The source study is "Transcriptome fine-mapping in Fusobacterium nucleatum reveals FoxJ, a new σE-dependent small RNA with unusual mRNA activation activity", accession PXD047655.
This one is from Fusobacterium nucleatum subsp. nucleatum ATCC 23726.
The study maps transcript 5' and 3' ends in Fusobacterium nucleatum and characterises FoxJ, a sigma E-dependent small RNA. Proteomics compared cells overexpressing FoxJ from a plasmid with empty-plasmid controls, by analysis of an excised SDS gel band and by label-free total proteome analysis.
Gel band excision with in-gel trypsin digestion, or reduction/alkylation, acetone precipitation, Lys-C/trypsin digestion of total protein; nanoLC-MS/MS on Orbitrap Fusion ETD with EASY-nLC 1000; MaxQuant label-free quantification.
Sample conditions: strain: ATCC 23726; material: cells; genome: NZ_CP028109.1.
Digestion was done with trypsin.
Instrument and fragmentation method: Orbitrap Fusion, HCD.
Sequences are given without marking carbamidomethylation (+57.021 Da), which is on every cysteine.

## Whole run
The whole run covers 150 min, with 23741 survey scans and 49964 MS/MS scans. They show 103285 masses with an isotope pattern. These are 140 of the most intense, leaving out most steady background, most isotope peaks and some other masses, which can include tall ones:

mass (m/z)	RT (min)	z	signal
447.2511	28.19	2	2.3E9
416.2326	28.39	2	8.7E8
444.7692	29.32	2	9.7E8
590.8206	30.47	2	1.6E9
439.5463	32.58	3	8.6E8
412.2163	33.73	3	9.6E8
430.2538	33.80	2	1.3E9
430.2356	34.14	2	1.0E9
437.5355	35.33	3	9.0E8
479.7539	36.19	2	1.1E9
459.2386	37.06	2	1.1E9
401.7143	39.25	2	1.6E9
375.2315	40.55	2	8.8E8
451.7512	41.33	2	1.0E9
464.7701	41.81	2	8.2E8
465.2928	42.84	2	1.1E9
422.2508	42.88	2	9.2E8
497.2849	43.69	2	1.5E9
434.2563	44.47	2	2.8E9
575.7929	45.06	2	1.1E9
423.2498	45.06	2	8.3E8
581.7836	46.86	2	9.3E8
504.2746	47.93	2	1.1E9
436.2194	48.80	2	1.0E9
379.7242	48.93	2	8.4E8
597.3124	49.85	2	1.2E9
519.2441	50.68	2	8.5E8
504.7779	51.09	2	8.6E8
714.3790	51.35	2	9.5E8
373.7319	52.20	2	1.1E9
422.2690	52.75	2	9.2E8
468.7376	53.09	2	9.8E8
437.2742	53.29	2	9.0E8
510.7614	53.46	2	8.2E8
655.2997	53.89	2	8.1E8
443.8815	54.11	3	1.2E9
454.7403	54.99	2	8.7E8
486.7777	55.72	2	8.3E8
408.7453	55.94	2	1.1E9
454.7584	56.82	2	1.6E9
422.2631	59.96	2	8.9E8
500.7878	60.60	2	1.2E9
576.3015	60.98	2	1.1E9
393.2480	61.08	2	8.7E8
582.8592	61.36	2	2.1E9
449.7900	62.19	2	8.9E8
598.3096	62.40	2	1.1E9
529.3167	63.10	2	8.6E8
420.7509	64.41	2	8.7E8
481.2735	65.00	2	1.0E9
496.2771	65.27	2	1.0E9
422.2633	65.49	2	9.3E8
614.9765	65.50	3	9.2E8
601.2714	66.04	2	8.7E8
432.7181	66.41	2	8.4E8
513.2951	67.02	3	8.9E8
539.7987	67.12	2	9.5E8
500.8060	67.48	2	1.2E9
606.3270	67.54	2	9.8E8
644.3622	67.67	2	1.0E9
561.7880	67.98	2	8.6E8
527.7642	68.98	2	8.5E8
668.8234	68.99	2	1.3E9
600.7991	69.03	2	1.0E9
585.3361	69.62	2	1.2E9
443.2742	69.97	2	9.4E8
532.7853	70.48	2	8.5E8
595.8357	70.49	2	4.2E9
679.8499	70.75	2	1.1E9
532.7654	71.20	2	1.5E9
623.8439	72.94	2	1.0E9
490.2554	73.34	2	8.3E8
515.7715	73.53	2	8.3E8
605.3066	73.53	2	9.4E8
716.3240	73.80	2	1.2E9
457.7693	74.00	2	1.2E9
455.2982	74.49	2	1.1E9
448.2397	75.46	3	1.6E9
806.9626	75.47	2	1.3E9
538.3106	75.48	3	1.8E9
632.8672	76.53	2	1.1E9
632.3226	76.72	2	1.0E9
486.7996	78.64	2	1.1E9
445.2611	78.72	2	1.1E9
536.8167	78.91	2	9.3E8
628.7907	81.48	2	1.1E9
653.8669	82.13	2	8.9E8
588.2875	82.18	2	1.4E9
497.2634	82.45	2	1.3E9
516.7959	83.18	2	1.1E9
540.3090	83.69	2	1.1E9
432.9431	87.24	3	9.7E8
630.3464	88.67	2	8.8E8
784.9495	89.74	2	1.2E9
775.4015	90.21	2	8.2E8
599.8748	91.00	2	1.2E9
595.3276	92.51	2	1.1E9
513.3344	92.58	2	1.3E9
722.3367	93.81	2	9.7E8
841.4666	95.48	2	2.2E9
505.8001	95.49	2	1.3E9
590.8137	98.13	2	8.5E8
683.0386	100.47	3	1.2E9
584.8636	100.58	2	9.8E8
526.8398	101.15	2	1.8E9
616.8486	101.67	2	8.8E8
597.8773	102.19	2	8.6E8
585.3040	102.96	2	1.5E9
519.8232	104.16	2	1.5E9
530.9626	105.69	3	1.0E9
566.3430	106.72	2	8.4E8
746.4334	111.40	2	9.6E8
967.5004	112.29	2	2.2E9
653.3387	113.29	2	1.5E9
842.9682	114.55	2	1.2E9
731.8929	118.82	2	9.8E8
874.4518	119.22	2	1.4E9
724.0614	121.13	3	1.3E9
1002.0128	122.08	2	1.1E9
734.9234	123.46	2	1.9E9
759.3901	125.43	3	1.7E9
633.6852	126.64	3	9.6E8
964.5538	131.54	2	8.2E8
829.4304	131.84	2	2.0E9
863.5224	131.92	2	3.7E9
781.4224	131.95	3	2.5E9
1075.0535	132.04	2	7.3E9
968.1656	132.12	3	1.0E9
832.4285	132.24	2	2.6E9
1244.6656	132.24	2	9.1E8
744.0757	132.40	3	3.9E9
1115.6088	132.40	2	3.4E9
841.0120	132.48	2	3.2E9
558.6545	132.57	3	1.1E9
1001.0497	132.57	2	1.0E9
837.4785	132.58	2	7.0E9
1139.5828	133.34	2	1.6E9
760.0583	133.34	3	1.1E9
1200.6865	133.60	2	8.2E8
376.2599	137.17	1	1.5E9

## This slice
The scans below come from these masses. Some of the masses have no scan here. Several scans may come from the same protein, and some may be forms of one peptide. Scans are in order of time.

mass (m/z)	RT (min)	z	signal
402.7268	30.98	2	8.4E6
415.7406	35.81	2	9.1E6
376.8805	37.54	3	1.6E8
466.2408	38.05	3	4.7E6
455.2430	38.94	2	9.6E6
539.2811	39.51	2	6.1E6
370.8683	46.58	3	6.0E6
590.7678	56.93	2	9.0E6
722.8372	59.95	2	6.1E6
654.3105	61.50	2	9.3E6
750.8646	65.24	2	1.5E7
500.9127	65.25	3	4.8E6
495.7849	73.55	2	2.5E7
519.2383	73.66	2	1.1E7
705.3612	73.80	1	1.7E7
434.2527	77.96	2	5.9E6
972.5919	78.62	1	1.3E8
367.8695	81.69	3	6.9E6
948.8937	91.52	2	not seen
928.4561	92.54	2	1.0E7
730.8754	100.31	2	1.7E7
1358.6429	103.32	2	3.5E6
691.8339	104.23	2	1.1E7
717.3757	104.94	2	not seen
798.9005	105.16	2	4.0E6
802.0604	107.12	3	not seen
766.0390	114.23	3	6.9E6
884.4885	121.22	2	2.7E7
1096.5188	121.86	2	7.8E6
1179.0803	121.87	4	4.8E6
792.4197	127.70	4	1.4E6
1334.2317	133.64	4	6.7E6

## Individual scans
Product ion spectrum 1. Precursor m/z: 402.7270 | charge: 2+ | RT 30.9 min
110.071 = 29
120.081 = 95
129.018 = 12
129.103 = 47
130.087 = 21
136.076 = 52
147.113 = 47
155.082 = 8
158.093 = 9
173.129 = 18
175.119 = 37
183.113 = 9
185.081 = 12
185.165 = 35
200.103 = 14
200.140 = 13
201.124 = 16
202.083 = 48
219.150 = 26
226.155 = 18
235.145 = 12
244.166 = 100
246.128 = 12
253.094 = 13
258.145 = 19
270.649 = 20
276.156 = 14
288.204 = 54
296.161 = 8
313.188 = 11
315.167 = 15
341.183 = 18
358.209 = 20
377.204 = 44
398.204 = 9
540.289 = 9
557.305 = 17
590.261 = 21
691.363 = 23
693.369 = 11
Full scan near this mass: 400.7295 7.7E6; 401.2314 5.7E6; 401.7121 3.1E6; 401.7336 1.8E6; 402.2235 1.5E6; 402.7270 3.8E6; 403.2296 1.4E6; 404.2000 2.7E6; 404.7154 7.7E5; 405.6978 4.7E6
Fragment annotation:
| m/z | ion |
|---|---|
| 147.113 | y1 |
| 276.156 | y2 |
| 377.204 | y3 |
| 691.363 | y6 |
| 201.124 | b2 |
| 315.167 | b3 |
| 129.103 | y1-18 |
| 130.087 | y1-17 |
| 258.145 | y2-18 |
| 183.113 | b2-18 |
| 173.129 | a2 |
Putative peptide: ISNITEK [fairly confident]
Protein: von Willebrand factor type A domain protein (HMPREF0397_0202, D5RAG7)

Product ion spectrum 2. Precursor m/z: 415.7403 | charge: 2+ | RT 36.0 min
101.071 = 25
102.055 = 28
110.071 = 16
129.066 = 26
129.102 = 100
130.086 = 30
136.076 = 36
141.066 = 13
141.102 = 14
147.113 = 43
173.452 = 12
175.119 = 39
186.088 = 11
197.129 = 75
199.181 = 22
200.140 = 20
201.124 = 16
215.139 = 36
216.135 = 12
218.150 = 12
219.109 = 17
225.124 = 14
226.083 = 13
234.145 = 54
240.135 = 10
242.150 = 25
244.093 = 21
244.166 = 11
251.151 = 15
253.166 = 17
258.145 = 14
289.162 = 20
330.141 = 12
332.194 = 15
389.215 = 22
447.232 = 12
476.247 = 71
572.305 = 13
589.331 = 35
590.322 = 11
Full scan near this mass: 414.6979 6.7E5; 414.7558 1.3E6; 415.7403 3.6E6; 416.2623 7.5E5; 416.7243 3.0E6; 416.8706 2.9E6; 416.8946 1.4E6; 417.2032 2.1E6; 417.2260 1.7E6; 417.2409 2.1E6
Fragment annotation:
| m/z | ion |
|---|---|
| 147.113 | y1 |
| 332.194 | y3 |
| 389.215 | y4 |
| 476.247 | y5 |
| 589.331 | y6 |
| 129.066 | b2 |
| 242.150 | b3 |
| 129.102 | y1-18 |
| 130.086 | y1-17 |
| 258.145 | y2-17 |
| 572.305 | y6-17 |
| 101.071 | a2 |
| 330.141 | internal SGGQ |
Putative peptide: GALLSGGQK [confident]
Protein: ABC transporter, ATP-binding protein (lmrA, D5RAK7)

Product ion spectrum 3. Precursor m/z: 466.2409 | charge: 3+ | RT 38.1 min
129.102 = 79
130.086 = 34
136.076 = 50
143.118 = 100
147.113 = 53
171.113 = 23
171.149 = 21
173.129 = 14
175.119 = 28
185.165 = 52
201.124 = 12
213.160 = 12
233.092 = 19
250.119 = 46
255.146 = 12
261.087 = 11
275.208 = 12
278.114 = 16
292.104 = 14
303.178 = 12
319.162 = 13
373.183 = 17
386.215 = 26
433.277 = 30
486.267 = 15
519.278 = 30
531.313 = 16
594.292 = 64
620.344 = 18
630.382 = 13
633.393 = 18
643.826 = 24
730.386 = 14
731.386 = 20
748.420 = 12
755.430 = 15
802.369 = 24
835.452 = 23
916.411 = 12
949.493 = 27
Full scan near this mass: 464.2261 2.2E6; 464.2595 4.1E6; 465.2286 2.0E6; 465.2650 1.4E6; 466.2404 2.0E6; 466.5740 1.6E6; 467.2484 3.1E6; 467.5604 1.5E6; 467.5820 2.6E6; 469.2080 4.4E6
Fragment annotation:
| m/z | ion |
|---|---|
| 147.113 | y1 |
| 275.208 | y2 |
| 433.277 | y4 |
| 633.393 | y6 |
| 748.420 | y7 |
| 835.452 | y8 |
| 949.493 | y9 |
| 171.113 | b2 |
| 129.102 | y1-18 |
| 130.086 | y1-17 |
| 143.118 | a2 |
| 136.076 | Imm-Y |
Putative peptide: AVNYNSDSIGTKK [confident]
Protein: von Willebrand factor type A domain protein (HMPREF0397_0202, D5RAG7)

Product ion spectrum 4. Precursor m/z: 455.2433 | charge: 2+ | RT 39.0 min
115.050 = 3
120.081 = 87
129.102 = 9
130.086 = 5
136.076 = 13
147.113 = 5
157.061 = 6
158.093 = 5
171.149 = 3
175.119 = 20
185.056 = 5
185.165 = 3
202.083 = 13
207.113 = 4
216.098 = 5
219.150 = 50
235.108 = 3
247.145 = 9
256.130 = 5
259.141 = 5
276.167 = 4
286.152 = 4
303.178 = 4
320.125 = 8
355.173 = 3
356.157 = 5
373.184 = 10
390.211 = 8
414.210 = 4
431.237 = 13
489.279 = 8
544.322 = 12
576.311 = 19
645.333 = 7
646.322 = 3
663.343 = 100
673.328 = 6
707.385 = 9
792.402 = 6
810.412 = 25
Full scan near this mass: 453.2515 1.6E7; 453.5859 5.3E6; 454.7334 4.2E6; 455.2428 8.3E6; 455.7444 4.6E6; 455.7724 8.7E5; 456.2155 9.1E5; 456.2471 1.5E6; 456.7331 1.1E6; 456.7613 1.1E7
Fragment annotation:
| m/z | ion |
|---|---|
| 175.119 | y1 |
| 276.167 | y2 |
| 390.211 | y3 |
| 489.279 | y4 |
| 576.311 | y5 |
| 663.343 | y6 |
| 810.412 | y7 |
| 247.145 | b2 |
| 158.093 | y1-17 |
| 259.141 | y2-17 |
| 373.184 | y3-17 |
| 645.333 | y6-18 |
| 646.322 | y6-17 |
| 792.402 | y7-18 |
| 219.150 | a2 |
| 207.113 | internal FS-28 |
| 216.098 | internal NT |
| 235.108 | internal FS |
| 120.081 | Imm-F |
Putative peptide: VFSSVNTR [confident]
Protein: Uncharacterized protein (HMPREF0397_1320, D5RDN5)

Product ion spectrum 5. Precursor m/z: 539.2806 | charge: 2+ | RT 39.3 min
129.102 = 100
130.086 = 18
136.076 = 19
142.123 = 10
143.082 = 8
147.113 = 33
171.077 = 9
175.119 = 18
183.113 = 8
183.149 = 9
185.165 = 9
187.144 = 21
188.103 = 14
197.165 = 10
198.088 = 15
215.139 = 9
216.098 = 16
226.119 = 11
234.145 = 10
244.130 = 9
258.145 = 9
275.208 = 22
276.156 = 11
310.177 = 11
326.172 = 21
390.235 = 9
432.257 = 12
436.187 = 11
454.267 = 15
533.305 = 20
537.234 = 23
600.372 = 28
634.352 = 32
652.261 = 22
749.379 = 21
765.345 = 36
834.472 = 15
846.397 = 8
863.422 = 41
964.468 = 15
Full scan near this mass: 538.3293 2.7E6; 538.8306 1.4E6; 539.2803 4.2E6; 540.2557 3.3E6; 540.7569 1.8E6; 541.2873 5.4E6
Fragment annotation:
| m/z | ion |
|---|---|
| 175.119 | y1 |
| 432.257 | y4 |
| 533.305 | y5 |
| 634.352 | y6 |
| 749.379 | y7 |
| 863.422 | y8 |
| 964.468 | y9 |
| 215.139 | b2 |
| 846.397 | y8-17 |
| 187.144 | a2 |
| 258.145 | internal SLG |
Putative peptide: LTNDTTSLGR [confident]
Protein: ABC transporter, ATP-binding protein (lmrA, D5RAK7)
Probable second peptide in the scan: NTVLDTCEK/2 at m/z 540.26, with y1 147.113, b2 216.098, y2 276.156, y3 436.187, y4 537.234, y5 652.261, y6 765.345

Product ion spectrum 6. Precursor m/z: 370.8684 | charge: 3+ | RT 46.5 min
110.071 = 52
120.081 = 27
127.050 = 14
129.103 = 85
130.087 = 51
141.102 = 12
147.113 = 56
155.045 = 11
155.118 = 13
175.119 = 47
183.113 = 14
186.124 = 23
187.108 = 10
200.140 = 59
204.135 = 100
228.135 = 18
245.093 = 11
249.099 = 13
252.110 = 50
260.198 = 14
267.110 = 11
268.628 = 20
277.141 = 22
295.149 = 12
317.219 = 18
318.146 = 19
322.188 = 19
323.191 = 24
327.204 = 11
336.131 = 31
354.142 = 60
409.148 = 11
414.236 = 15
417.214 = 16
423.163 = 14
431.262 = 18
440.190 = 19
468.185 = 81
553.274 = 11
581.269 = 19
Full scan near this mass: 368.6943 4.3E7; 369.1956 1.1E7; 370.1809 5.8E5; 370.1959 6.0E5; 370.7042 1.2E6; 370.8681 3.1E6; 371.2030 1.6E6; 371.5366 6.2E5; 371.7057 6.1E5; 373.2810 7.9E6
Fragment annotation: no assignments
Putative peptide: no confident match

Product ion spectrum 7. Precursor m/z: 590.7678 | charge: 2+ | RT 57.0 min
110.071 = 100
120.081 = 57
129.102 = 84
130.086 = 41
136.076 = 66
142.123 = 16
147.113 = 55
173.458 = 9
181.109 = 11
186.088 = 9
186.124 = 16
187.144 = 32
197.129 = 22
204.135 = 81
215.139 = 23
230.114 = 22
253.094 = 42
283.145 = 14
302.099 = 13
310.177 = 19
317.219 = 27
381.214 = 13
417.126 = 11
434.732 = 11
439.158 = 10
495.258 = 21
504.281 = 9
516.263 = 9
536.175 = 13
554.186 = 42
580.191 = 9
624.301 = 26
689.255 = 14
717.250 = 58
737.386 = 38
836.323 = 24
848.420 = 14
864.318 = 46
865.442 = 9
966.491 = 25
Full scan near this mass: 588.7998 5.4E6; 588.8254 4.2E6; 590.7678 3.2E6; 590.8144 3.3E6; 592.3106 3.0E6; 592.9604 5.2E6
Fragment annotation:
| m/z | ion |
|---|---|
| 147.113 | y1 |
| 204.135 | y2 |
| 317.219 | y3 |
| 253.094 | b2 |
| 439.158 | b4 |
| 554.186 | b5 |
| 717.250 | b6 |
| 864.318 | b7 |
| 129.102 | y1-18 |
| 130.086 | y1-17 |
| 186.124 | y2-18 |
| 536.175 | b5-18 |
| 689.255 | a6 |
| 836.323 | a7 |
| 302.099 | internal DGE |
| 417.126 | internal DGED |
| 110.071 | Imm-H |
| 120.081 | Imm-F |
| 136.076 | Imm-Y |
Putative peptide: HDGEDYFIGK [confident]
Protein: Uncharacterized protein (HMPREF0397_1688, D5REQ3)
Probable second peptide in the scan: LTTQLENAYK/2 at m/z 590.81, with b2 215.139, y2 310.177, y3 381.214, y4 495.258, y5 624.301, y6 737.386, y7 865.442, y8 966.491

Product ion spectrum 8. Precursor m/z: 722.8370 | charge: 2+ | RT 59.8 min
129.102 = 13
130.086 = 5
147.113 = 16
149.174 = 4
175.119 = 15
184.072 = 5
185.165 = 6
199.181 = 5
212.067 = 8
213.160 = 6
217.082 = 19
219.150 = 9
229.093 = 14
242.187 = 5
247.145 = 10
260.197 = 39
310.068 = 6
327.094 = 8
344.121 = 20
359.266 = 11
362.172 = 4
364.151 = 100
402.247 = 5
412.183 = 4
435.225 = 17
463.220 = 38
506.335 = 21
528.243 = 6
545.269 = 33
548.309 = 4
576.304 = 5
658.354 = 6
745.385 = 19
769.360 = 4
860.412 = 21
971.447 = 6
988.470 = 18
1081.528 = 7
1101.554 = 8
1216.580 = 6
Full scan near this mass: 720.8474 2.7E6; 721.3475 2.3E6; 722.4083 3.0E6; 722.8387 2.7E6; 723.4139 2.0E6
Fragment annotation:
| m/z | ion |
|---|---|
| 175.119 | y1 |
| 545.269 | y5 |
| 658.354 | y6 |
| 745.385 | y7 |
| 860.412 | y8 |
| 988.470 | y9 |
| 1101.554 | y10 |
| 1216.580 | y11 |
| 229.093 | b2 |
| 344.121 | b3 |
| 528.243 | y5-17 |
| 971.447 | y9-17 |
| 212.067 | b2-17 |
| 327.094 | b3-17 |
Putative peptide: NNDLQDSLPSADR [confident]
Protein: ABC transporter, ATP-binding protein (lmrA, D5RAK7)

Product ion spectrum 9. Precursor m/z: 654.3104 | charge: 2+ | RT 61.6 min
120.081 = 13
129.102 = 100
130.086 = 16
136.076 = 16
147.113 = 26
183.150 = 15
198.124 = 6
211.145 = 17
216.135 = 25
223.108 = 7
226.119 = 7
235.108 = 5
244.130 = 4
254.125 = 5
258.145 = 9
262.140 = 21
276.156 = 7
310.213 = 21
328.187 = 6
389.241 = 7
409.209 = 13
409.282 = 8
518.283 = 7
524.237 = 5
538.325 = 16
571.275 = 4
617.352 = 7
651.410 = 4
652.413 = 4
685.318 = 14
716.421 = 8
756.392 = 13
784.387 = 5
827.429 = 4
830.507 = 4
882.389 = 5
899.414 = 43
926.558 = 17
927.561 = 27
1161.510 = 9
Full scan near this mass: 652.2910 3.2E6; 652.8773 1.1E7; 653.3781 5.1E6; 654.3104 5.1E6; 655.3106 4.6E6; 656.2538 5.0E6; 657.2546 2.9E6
Fragment annotation:
| m/z | ion |
|---|---|
| 147.113 | y1 |
| 262.140 | y2 |
| 409.209 | y3 |
| 524.237 | y4 |
| 571.275 | b4 |
| 685.318 | b5 |
| 784.387 | b6 |
| 899.414 | b7 |
| 1161.510 | b9 |
| 129.102 | y1-18 |
| 130.086 | y1-17 |
| 244.130 | y2-18 |
| 254.125 | b2-17 |
| 882.389 | b7-17 |
| 756.392 | a6 |
| 120.081 | Imm-F |
Putative peptide: NRNWNVDFDK [confident]
Protein: Uncharacterized protein (HMPREF0397_1320, D5RDN5)
Probable second peptide in the scan: YSKPIVVEIEK/2 at m/z 652.88, with y2 276.156, y3 389.241, y4 518.283, y5 617.352, y6 716.421, y8 926.558

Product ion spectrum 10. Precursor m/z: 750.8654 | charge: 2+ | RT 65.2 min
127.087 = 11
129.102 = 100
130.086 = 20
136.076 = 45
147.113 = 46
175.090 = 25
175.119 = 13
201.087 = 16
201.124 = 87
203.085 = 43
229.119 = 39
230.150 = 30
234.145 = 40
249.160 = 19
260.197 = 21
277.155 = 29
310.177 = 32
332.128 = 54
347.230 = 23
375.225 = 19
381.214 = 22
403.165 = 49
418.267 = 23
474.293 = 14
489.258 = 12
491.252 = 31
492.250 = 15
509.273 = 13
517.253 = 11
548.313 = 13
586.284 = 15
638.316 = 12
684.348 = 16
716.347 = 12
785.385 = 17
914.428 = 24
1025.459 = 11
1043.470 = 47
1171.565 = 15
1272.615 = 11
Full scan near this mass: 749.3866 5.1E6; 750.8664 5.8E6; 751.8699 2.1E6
Fragment annotation:
| m/z | ion |
|---|---|
| 147.113 | y1 |
| 310.177 | y2 |
| 381.214 | y3 |
| 509.273 | y4 |
| 638.316 | y5 |
| 785.385 | y6 |
| 914.428 | y7 |
| 1043.470 | y8 |
| 1171.565 | y9 |
| 586.284 | y9^2 |
| 1272.615 | y10 |
| 229.119 | b2 |
| 716.347 | b6 |
| 129.102 | y1-18 |
| 130.086 | y1-17 |
| 492.250 | y4-17 |
| 1025.459 | y8-18 |
| 684.348 | y11-18^2 |
| 201.124 | a2 |
| 230.150 | internal TK |
| 136.076 | Imm-Y |
Putative peptide: DLTKEEFEQAYK [confident]
Protein: ABC transporter, ATP-binding protein (lmrA, D5RAK7)

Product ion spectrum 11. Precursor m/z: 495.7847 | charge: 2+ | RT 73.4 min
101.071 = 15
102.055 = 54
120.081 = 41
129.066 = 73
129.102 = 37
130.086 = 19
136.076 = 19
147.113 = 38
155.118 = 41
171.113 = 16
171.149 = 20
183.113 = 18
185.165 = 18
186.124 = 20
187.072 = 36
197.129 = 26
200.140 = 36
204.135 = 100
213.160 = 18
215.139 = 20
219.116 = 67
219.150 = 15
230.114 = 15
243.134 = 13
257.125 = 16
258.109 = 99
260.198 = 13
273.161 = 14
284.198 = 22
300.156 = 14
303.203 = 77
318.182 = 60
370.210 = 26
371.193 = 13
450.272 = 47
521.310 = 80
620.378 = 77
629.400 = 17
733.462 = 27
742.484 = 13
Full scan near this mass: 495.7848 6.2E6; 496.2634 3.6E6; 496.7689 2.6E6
Fragment annotation:
| m/z | ion |
|---|---|
| 147.113 | y1 |
| 204.135 | y2 |
| 303.203 | y3 |
| 450.272 | y4 |
| 521.310 | y5 |
| 620.378 | y6 |
| 733.462 | y7 |
| 129.066 | b2 |
| 258.109 | b3 |
| 371.193 | b4 |
| 129.102 | y1-18 |
| 130.086 | y1-17 |
| 186.124 | y2-18 |
| 101.071 | a2 |
| 230.114 | a3 |
| 171.113 | internal VA |
| 185.165 | internal IV-28 |
| 187.072 | internal GE |
| 213.160 | internal IV |
| 215.139 | internal EI-28 |
| 243.134 | internal EI |
| 284.198 | internal IVA |
| 300.156 | internal GEI |
| 318.182 | internal VAF |
| 102.055 | Imm-E |
| 120.081 | Imm-F |
Putative peptide: AGEIVAFVGK [confident]
Protein: ABC transporter, ATP-binding protein (lmrA, D5RAK7)

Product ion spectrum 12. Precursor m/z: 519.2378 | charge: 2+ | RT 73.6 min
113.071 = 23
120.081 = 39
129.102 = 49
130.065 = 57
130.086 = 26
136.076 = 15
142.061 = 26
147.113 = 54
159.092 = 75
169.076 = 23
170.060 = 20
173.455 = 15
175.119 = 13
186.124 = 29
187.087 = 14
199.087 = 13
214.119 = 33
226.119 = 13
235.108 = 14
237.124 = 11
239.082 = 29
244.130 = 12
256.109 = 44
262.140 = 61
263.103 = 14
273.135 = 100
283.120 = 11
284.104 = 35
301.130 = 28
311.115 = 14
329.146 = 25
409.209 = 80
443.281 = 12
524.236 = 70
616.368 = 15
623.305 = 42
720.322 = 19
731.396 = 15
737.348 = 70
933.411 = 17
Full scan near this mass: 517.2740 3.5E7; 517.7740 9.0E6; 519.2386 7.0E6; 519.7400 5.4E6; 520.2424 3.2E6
Compared with scan 9, this peptide measures about 270.15 Da lighter. The peaks in common include that scan's y1, y2, y3 and y4. Moved by the same mass: scan 9's b4 to 301.130 (b2 here).
Fragment annotation:
| m/z | ion |
|---|---|
| 147.113 | y1 |
| 262.140 | y2 |
| 409.209 | y3 |
| 524.236 | y4 |
| 623.305 | y5 |
| 737.348 | y6 |
| 301.130 | b2 |
| 129.102 | y1-18 |
| 130.086 | y1-17 |
| 244.130 | y2-18 |
| 720.322 | y6-17 |
| 283.120 | b2-18 |
| 284.104 | b2-17 |
| 273.135 | a2 |
| 186.124 | internal NV-28 |
| 214.119 | internal NV |
| 235.108 | internal DF-28 |
| 263.103 | internal DF |
| 329.146 | internal NVD |
| 120.081 | Imm-F |
| 159.092 | Imm-W |
Putative peptide: NWNVDFDK [confident]
Protein: Uncharacterized protein (HMPREF0397_1320, D5RDN5)

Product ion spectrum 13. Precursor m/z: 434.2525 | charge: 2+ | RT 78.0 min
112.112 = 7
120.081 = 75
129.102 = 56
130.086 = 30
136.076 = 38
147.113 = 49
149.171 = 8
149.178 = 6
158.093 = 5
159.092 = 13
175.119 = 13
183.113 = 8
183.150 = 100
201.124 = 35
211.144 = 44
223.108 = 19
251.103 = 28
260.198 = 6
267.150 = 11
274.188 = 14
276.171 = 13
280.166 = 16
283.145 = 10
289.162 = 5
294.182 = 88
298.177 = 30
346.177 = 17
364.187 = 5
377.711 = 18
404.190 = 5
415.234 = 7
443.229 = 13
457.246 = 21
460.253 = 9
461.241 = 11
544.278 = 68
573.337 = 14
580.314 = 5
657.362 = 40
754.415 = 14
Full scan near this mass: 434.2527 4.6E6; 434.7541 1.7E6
Fragment annotation:
| m/z | ion |
|---|---|
| 147.113 | y1 |
| 294.182 | y2 |
| 457.246 | y3 |
| 544.278 | y4 |
| 657.362 | y5 |
| 754.415 | y6 |
| 377.711 | y6^2 |
| 211.144 | b2 |
| 129.102 | y1-18 |
| 130.086 | y1-17 |
| 276.171 | y2-18 |
| 183.150 | a2 |
| 183.113 | internal IS-18 |
| 201.124 | internal IS |
| 223.108 | internal SY-28 |
| 251.103 | internal SY |
| 280.166 | internal PIS-18 |
| 298.177 | internal PIS |
| 346.177 | internal ISY-18 |
| 364.187 | internal ISY |
| 461.241 | internal PISY |
| 120.081 | Imm-F |
| 136.076 | Imm-Y |
Putative peptide: LPISYFK [confident]
Protein: ABC transporter, ATP-binding protein (lmrA, D5RAK7)

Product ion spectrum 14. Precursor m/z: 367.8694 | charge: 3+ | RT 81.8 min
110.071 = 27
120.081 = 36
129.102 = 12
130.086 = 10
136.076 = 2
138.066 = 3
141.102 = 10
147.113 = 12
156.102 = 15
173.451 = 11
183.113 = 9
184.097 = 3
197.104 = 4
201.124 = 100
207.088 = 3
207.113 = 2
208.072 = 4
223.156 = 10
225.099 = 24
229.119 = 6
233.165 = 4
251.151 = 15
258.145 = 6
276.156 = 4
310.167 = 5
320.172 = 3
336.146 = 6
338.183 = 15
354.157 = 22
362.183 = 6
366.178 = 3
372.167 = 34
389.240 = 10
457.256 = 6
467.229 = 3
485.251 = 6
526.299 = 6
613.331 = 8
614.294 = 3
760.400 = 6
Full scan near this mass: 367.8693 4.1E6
Fragment annotation:
| m/z | ion |
|---|---|
| 147.113 | y1 |
| 276.156 | y2 |
| 389.240 | y3 |
| 526.299 | y4 |
| 613.331 | y5 |
| 760.400 | y6 |
| 229.119 | b2 |
| 129.102 | y1-18 |
| 130.086 | y1-17 |
| 258.145 | y2-18 |
| 201.124 | a2 |
| 197.104 | internal SH-28 |
| 207.088 | internal SH-18 |
| 223.156 | internal HL-28 |
| 225.099 | internal SH |
| 251.151 | internal HL |
| 320.172 | internal SHL-18 |
| 338.183 | internal SHL |
| 354.157 | internal FSH-18 |
| 372.167 | internal FSH |
| 485.251 | internal IFSH |
| 110.071 | Imm-H |
| 120.081 | Imm-F |
Putative peptide: IDIFSHLEK [confident]
Protein: ABC transporter, ATP-binding protein (lmrA, D5RAK7)

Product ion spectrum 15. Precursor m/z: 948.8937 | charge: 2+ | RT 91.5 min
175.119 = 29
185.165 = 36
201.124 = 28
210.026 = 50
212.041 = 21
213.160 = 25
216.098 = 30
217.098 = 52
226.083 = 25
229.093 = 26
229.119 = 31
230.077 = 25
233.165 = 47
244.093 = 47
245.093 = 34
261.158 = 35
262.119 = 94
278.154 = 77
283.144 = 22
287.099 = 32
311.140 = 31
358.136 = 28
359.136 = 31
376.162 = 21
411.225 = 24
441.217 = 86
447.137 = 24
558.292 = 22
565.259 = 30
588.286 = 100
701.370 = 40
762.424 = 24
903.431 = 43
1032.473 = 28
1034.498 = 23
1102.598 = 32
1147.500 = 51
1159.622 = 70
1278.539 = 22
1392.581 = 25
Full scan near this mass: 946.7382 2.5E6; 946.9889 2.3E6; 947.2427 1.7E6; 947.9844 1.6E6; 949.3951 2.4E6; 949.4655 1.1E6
Fragment annotation:
| m/z | ion |
|---|---|
| 278.154 | y2 |
| 441.217 | y3 |
| 588.286 | y4 |
| 701.370 | y5 |
| 903.431 | y7 |
| 1032.473 | y8 |
| 1147.500 | y9 |
| 1278.539 | y10 |
| 1392.581 | y11 |
| 262.119 | b2 |
| 376.162 | b3 |
| 245.093 | b2-17 |
| 359.136 | b3-17 |
| 201.124 | internal DI-28 |
| 216.098 | internal NE-28 |
| 226.083 | internal NE-18 |
| 229.093 | internal NN |
| 229.119 | internal DI |
| 233.165 | internal IF-28 |
| 244.093 | internal NE |
| 261.158 | internal IF |
| 283.144 | internal FY-28 |
| 311.140 | internal FY |
| 358.136 | internal NNE |
| 447.137 | internal DESD |
Putative peptide: FNNENMDESDIFYMK [confident]
Protein: Uncharacterized protein (HMPREF0397_1688, D5REQ3)

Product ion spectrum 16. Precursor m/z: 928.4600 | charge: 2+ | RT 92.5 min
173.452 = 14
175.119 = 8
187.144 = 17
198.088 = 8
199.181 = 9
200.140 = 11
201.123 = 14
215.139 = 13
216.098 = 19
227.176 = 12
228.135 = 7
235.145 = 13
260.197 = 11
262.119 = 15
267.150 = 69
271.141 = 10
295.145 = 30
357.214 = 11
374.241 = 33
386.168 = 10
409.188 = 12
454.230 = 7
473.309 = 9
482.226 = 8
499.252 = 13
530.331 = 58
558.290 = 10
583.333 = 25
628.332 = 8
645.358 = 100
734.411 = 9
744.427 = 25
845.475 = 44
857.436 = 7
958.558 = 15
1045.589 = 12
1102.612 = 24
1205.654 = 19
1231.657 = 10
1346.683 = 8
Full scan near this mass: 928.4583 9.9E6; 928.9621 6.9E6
Fragment annotation:
| m/z | ion |
|---|---|
| 260.197 | y2 |
| 374.241 | y3 |
| 473.309 | y4 |
| 530.331 | y5 |
| 645.358 | y6 |
| 744.427 | y7 |
| 845.475 | y8 |
| 958.558 | y9 |
| 1045.589 | y10 |
| 1102.612 | y11 |
| 1231.657 | y12 |
| 1346.683 | y13 |
| 295.145 | b2 |
| 409.188 | b3 |
| 357.214 | y3-17 |
| 628.332 | y6-17 |
| 267.150 | a2 |
| 187.144 | internal IT-28 |
| 198.088 | internal NT-18 |
| 200.140 | internal NI-28 |
| 201.123 | internal SI |
| 215.139 | internal IT |
| 216.098 | internal NT |
| 228.135 | internal NI |
| 262.119 | internal FN |
| 271.141 | internal GVN |
| 386.168 | internal N(deam)GVN |
Putative peptide: FFNTDEGSITVN(deam)GVNIK [confident]
Protein: ABC transporter, ATP-binding protein (lmrA, D5RAK7)

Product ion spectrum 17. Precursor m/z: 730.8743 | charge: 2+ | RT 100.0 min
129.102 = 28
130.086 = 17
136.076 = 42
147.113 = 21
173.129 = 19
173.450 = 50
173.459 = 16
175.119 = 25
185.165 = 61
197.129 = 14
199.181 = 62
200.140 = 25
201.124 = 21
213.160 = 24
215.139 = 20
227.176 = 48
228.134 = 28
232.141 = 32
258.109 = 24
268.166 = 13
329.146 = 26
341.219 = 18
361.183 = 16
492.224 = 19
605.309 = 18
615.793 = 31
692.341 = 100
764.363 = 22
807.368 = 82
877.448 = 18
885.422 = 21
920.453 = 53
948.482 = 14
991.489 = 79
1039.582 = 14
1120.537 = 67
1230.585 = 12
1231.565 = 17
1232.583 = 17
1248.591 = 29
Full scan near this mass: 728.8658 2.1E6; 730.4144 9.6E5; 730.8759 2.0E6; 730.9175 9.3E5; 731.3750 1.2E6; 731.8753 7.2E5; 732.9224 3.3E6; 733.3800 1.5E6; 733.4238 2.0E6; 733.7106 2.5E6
Fragment annotation:
| m/z | ion |
|---|---|
| 175.119 | y1 |
| 232.141 | y2 |
| 361.183 | y3 |
| 492.224 | y4 |
| 605.309 | y5 |
| 692.341 | y6 |
| 807.368 | y7 |
| 920.453 | y8 |
| 991.489 | y9 |
| 1120.537 | y10 |
| 1248.591 | y11 |
| 213.160 | b2 |
| 341.219 | b3 |
| 1230.585 | y11-18 |
| 1231.565 | y11-17 |
| 615.793 | y11-18^2 |
| 185.165 | a2 |
| 173.129 | internal SL-28 |
| 200.140 | internal VQ-28 |
| 201.124 | internal SL |
| 228.134 | internal VQ |
| 258.109 | internal QE |
| 329.146 | internal QEA |
Putative peptide: LVQEALDSLMEGR [confident]
Protein: ABC transporter, ATP-binding protein (lmrA, D5RAK7)

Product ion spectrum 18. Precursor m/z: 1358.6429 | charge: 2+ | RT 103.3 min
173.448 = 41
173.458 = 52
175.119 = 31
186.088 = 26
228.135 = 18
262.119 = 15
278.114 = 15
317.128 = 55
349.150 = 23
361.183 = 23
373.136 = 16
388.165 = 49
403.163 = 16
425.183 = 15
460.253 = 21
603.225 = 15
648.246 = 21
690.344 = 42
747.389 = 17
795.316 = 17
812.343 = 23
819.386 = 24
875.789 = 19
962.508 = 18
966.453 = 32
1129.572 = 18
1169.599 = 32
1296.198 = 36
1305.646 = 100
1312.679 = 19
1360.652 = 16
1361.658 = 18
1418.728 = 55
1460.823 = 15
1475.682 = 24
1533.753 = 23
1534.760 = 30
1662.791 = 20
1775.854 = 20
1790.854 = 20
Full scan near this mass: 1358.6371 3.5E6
Fragment annotation:
| m/z | ion |
|---|---|
| 175.119 | y1 |
| 361.183 | y3 |
| 460.253 | y4 |
| 690.344 | y6 |
| 819.386 | y7 |
| 966.453 | y8 |
| 1305.646 | y11 |
| 1418.728 | y12 |
| 1533.753 | y13 |
| 1662.791 | y14 |
| 1790.854 | y15 |
| 317.128 | b3 |
| 388.165 | b4 |
| 812.343 | b7 |
| 648.246 | b6-17 |
| 795.316 | b7-17 |
| 186.088 | internal AN |
| 262.119 | internal NF |
| 278.114 | internal YN |
| 349.150 | internal NAY |
| 373.136 | internal QED |
| 425.183 | internal YNF |
| 1534.760 | y13 isotope |
Putative peptide: MANAYNFIQEDLPNKFETEVGER picked at isotope +1 [confident]
Protein: ABC transporter, ATP-binding protein (lmrA, D5RAK7)

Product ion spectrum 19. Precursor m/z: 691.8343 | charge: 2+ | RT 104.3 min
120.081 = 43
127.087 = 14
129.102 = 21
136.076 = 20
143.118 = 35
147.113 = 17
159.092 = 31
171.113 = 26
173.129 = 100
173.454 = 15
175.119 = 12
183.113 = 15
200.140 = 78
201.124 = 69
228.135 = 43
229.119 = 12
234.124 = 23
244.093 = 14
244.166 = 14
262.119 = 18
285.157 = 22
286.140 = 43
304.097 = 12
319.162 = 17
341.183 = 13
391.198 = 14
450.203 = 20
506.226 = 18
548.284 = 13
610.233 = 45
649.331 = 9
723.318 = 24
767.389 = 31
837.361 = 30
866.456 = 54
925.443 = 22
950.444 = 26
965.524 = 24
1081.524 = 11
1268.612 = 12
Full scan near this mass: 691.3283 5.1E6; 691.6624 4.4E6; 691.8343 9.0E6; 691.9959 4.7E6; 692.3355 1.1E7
Fragment annotation:
| m/z | ion |
|---|---|
| 147.113 | y1 |
| 319.162 | y3 |
| 450.203 | y4 |
| 610.233 | y5 |
| 723.318 | y6 |
| 837.361 | y7 |
| 950.444 | y8 |
| 171.113 | b2 |
| 285.157 | b3 |
| 129.102 | y1-18 |
| 143.118 | a2 |
| 304.097 | internal MGD |
| 120.081 | Imm-F |
Putative peptide: GLNFLNICMGDK picked at isotope +1 [fairly confident]
Probable second peptide in the scan: IGDMVVNSLMFR/2 at m/z 691.35, with y1 175.119, b3 286.140, y6 767.389, y7 866.456, y8 965.524, y11 1268.612

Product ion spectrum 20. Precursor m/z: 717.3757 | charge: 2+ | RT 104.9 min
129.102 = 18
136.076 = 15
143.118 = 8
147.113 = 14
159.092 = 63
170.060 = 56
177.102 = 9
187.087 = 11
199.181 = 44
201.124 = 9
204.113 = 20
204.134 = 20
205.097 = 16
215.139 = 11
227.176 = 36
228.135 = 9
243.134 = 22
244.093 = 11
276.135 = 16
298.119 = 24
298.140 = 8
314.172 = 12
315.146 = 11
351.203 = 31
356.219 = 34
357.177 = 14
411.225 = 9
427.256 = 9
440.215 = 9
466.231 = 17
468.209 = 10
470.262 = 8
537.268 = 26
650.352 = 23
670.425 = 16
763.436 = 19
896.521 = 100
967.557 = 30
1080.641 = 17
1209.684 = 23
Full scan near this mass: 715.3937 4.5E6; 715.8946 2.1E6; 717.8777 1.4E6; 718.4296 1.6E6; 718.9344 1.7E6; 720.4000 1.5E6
Fragment annotation:
| m/z | ion |
|---|---|
| 147.113 | y1 |
| 204.134 | y2 |
| 351.203 | y3 |
| 466.231 | y4 |
| 537.268 | y5 |
| 650.352 | y6 |
| 763.436 | y7 |
| 315.146 | b2 |
| 129.102 | y1-18 |
| 298.119 | b2-17 |
| 357.177 | internal ENI |
| 470.262 | internal ENII |
| 159.092 | Imm-W |
Putative peptide: WQENIIIADFGK [confident]
Protein: Uncharacterized protein (HMPREF0397_1320, D5RDN5)

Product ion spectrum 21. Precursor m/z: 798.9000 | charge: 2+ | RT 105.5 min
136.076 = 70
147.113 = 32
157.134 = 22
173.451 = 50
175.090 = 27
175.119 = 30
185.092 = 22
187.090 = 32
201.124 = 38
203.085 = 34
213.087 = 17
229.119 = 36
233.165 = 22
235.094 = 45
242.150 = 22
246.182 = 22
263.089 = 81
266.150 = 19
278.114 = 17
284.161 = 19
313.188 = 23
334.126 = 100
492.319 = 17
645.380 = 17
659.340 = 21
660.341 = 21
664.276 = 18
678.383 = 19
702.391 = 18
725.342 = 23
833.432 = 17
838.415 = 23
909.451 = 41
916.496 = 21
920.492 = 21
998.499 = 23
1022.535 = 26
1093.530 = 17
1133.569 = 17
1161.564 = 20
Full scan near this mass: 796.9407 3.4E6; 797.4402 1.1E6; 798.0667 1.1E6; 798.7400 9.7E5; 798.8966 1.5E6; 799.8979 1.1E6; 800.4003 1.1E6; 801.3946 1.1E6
Fragment annotation:
| m/z | ion |
|---|---|
| 147.113 | y1 |
| 246.182 | y2 |
| 492.319 | y4 |
| 678.383 | y6 |
| 838.415 | y7 |
| 909.451 | y8 |
| 1022.535 | y9 |
| 263.089 | b2 |
| 334.126 | b3 |
| 1133.569 | y10-17 |
| 235.094 | a2 |
| 313.188 | internal AIQ |
Putative peptide: MMAIQIACGEFVVK [confident]
Protein: Uncharacterized protein (HMPREF0397_1320, D5RDN5)

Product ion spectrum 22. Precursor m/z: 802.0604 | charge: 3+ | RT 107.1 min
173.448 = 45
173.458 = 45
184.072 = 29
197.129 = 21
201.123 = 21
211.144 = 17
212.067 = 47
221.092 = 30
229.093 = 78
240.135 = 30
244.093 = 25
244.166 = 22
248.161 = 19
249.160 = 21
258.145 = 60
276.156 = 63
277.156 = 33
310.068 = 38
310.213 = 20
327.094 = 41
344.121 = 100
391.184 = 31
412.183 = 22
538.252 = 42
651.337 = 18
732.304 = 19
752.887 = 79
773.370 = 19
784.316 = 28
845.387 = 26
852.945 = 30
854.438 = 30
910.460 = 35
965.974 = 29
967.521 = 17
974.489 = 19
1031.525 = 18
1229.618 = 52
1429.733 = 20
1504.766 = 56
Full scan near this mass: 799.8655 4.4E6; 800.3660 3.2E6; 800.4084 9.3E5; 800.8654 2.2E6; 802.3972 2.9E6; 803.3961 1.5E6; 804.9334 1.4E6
Compared with scan 8, this peptide measures about 959.50 Da heavier. Recurring here: scan 8's b2 and b3. Moved by the same mass: scan 8's y5 to 1504.766 (y13 here).
Fragment annotation:
| m/z | ion |
|---|---|
| 276.156 | y2 |
| 391.184 | y3 |
| 538.252 | y4 |
| 651.337 | y5 |
| 1504.766 | y13 |
| 752.887 | y13^2 |
| 852.945 | y15^2 |
| 910.460 | y16^2 |
| 974.489 | y17^2 |
| 229.093 | b2 |
| 344.121 | b3 |
| 258.145 | y2-18 |
| 965.974 | y17-17^2 |
| 212.067 | b2-17 |
| 327.094 | b3-17 |
| 201.123 | internal SL |
| 211.144 | internal LP |
| 244.093 | internal QD |
Putative peptide: NNDLQDSLPSADRVVEIFDEK [confident]
Protein: ABC transporter, ATP-binding protein (lmrA, D5RAK7)

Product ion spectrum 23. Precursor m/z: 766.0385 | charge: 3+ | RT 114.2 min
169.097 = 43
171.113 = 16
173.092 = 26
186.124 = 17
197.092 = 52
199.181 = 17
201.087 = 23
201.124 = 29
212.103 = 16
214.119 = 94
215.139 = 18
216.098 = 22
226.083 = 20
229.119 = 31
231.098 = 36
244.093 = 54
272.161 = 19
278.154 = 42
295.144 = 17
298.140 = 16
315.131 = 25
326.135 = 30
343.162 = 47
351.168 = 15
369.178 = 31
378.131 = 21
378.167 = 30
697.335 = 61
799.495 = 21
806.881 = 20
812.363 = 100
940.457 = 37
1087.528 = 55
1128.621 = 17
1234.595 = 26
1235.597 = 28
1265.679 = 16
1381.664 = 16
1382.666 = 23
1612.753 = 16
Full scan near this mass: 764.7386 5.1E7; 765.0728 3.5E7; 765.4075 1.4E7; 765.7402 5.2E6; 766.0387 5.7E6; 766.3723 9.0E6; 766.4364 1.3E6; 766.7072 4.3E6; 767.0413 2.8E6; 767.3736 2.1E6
Fragment annotation: no assignments
Putative peptide: unidentified

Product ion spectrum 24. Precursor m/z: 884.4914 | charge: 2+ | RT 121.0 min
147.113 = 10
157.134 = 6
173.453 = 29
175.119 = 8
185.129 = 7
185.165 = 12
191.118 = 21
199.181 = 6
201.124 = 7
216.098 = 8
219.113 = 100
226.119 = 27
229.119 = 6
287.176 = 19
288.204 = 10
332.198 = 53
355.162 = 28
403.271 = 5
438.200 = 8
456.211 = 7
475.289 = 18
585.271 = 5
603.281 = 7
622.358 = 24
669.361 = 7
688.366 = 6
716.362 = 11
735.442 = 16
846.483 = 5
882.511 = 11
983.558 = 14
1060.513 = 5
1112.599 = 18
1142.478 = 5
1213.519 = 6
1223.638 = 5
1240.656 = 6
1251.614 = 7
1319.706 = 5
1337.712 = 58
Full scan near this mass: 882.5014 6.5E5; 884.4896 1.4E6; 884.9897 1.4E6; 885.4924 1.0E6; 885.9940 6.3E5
Fragment annotation:
| m/z | ion |
|---|---|
| 147.113 | y1 |
| 475.289 | y5 |
| 622.358 | y6 |
| 735.442 | y7 |
| 882.511 | y8 |
| 983.558 | y9 |
| 1112.599 | y10 |
| 1240.656 | y11 |
| 1337.712 | y12 |
| 669.361 | y12^2 |
| 219.113 | b2 |
| 332.198 | b3 |
| 1223.638 | y11-17 |
| 1319.706 | y12-18 |
| 191.118 | a2 |
| 157.134 | internal AI-28 |
| 185.129 | internal AI |
| 216.098 | internal GGT |
| 226.119 | internal PQ |
| 355.162 | internal PQE |
| 456.211 | internal PQET |
| 603.281 | internal PQETF |
| 716.362 | internal PQETFL |
Putative peptide: FAIVPQETFLFGGTIK [confident]
Protein: ABC transporter, ATP-binding protein (lmrA, D5RAK7)

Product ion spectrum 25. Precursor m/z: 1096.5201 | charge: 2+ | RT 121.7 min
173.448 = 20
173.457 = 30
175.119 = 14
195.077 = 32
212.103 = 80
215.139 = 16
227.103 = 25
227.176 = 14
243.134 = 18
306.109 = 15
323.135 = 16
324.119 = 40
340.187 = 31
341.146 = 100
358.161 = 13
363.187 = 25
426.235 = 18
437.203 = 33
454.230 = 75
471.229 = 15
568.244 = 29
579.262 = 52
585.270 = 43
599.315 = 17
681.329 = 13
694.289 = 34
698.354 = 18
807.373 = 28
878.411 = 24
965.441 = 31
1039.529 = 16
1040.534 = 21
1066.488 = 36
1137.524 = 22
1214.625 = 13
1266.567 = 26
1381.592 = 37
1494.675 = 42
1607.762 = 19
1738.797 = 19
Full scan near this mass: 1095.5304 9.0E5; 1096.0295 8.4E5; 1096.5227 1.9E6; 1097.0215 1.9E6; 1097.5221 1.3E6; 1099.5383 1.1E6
Fragment annotation:
| m/z | ion |
|---|---|
| 363.187 | y3 |
| 579.262 | y5 |
| 694.289 | y6 |
| 807.373 | y7 |
| 878.411 | y8 |
| 965.441 | y9 |
| 1066.488 | y10 |
| 1137.524 | y11 |
| 1266.567 | y12 |
| 1381.592 | y13 |
| 1494.675 | y14 |
| 1607.762 | y15 |
| 1738.797 | y16 |
| 212.103 | b2 |
| 341.146 | b3 |
| 454.230 | b4 |
| 585.270 | b5 |
| 698.354 | b6 |
| 195.077 | b2-17 |
| 323.135 | b3-18 |
| 324.119 | b3-17 |
| 437.203 | b4-17 |
| 568.244 | b5-17 |
| 681.329 | b6-17 |
| 426.235 | a4 |
| 215.139 | internal EI-28 |
| 227.103 | internal PE |
| 227.176 | internal IL |
| 243.134 | internal EI |
| 340.187 | internal PEI |
| 358.161 | internal LDE |
| 471.229 | internal PEIM |
Putative peptide: NPEIMILDEATSALDSESEK [confident]
Protein: ABC transporter, ATP-binding protein (lmrA, D5RAK7)

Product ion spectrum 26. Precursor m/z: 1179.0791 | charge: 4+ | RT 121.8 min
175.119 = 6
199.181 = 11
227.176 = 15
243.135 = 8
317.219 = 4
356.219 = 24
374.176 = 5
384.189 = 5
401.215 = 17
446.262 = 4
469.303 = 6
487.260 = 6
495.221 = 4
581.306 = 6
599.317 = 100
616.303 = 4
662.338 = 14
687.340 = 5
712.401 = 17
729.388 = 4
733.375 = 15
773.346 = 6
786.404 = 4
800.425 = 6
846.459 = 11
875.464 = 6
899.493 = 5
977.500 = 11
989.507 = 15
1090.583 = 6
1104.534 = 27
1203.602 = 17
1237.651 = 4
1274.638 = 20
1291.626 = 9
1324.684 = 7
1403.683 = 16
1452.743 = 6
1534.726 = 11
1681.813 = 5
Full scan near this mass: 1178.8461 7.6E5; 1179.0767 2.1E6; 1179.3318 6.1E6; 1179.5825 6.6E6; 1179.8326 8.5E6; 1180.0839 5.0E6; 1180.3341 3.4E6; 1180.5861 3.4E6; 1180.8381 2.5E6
Fragment annotation: no assignments
Putative peptide: no peptide assigned

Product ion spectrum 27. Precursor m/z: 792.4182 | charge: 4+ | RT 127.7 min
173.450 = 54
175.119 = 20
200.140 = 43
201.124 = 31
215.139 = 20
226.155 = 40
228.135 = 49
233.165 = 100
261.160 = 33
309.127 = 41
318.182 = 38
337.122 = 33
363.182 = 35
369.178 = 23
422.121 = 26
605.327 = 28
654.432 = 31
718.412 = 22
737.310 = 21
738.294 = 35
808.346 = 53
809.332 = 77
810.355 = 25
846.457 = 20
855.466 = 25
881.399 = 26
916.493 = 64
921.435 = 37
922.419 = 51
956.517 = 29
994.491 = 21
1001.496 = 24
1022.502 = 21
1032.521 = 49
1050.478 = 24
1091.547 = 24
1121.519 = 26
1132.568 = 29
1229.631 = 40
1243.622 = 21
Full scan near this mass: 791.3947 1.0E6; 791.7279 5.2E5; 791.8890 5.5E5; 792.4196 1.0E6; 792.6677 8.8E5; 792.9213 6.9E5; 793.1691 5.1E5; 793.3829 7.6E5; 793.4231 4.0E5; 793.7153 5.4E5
Fragment annotation:
| m/z | ion |
|---|---|
| 605.327 | y6 |
| 718.412 | y7 |
| 855.466 | y8 |
| 956.517 | y9 |
| 1229.631 | y11 |
| 1091.547 | y21^2 |
| 261.160 | b2 |
| 318.182 | b3 |
| 233.165 | a2 |
Putative peptide: FLGLSEIPKPDDAADALAICITHINSLGSK [fairly confident]
Protein: Crossover junction endodeoxyribonuclease RuvC (ruvC, Q8RGS0)
Probable second peptide in the scan: GTPFAAQIAAEQAAQIAMENGMR/3 at m/z 792.72, with y1 175.119, y3 363.182, y6 737.310, y7 808.346, y8 921.435

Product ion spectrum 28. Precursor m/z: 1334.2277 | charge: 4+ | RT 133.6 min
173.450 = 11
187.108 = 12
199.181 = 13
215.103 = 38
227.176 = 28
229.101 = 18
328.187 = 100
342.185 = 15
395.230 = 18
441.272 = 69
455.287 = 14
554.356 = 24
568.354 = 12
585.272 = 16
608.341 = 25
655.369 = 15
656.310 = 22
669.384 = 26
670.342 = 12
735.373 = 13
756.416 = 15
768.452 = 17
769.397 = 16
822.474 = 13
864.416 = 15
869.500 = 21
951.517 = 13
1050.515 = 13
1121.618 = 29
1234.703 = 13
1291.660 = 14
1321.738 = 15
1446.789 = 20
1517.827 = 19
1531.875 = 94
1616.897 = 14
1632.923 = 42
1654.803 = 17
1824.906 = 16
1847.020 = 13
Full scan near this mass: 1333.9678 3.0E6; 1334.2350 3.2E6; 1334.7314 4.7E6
Fragment annotation: no assignments
Putative peptide: no confident match

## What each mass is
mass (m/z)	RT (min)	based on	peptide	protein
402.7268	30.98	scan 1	ISNITEK	von Willebrand factor type A domain protein (D5RAG7)
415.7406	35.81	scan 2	GALLSGGQK	lmrA
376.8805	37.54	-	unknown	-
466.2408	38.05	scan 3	AVNYNSDSIGTKK	von Willebrand factor type A domain protein (D5RAG7)
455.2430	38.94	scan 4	VFSSVNTR	Uncharacterized protein (D5RDN5)
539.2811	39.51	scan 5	LTNDTTSLGR	lmrA
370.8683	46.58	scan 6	unknown	-
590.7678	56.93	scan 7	HDGEDYFIGK	Uncharacterized protein (D5REQ3)
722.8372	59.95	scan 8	NNDLQDSLPSADR	lmrA
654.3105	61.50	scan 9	NRNWNVDFDK	Uncharacterized protein (D5RDN5)
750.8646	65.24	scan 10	DLTKEEFEQAYK	lmrA
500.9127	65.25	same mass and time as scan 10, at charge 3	DLTKEEFEQAYK	lmrA
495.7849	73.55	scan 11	AGEIVAFVGK	lmrA
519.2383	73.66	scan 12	NWNVDFDK	Uncharacterized protein (D5RDN5)
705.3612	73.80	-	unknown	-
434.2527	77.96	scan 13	LPISYFK	lmrA
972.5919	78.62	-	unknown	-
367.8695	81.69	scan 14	IDIFSHLEK	lmrA
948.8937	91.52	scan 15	FNNENMDESDIFYMK	Uncharacterized protein (D5REQ3)
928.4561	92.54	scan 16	FFNTDEGSITVN(deam)GVNIK	lmrA
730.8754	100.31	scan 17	LVQEALDSLMEGR	lmrA
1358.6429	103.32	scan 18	MANAYNFIQEDLPNKFETEVGER picked at isotope +1	lmrA
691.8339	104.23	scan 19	GLNFLNICMGDK picked at isotope +1	-
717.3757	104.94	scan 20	WQENIIIADFGK	Uncharacterized protein (D5RDN5)
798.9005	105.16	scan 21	MMAIQIACGEFVVK	Uncharacterized protein (D5RDN5)
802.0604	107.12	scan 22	NNDLQDSLPSADRVVEIFDEK	lmrA
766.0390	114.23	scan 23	unknown	-
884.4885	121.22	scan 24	FAIVPQETFLFGGTIK	lmrA
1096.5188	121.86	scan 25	NPEIMILDEATSALDSESEK	lmrA
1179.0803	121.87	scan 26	unknown	-
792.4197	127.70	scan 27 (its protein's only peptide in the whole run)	FLGLSEIPKPDDAADALAICITHINSLGSK	ruvC (rests on one peptide)
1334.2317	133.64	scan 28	unknown	-

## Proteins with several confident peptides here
- Scans 1 and 3: 2 peptides of von Willebrand factor type A domain protein (HMPREF0397_0202, D5RAG7). These scans cover residues 94-100 and 196-208 of its 244 residues.
- Scans 2, 5, 8, 10, 11, 13, 14, 16, 17, 18, 22, 24 and 25: 13 peptides of ABC transporter, ATP-binding protein (lmrA, D5RAK7). These scans cover residues 100-115, 126-135, 229-240, 303-323, 368-377, 392-408, 419-434, 454-485 and 497-529 of its 583 residues.
- Scans 4, 9, 12, 20 and 21: 5 peptides of Uncharacterized protein (HMPREF0397_1320, D5RDN5). These scans cover residues 16-39, 148-155 and 189-200 of its 224 residues.
- Scans 7 and 15: 2 peptides of Uncharacterized protein (HMPREF0397_1688, D5REQ3). These scans cover residues 120-129 and 141-155 of its 192 residues.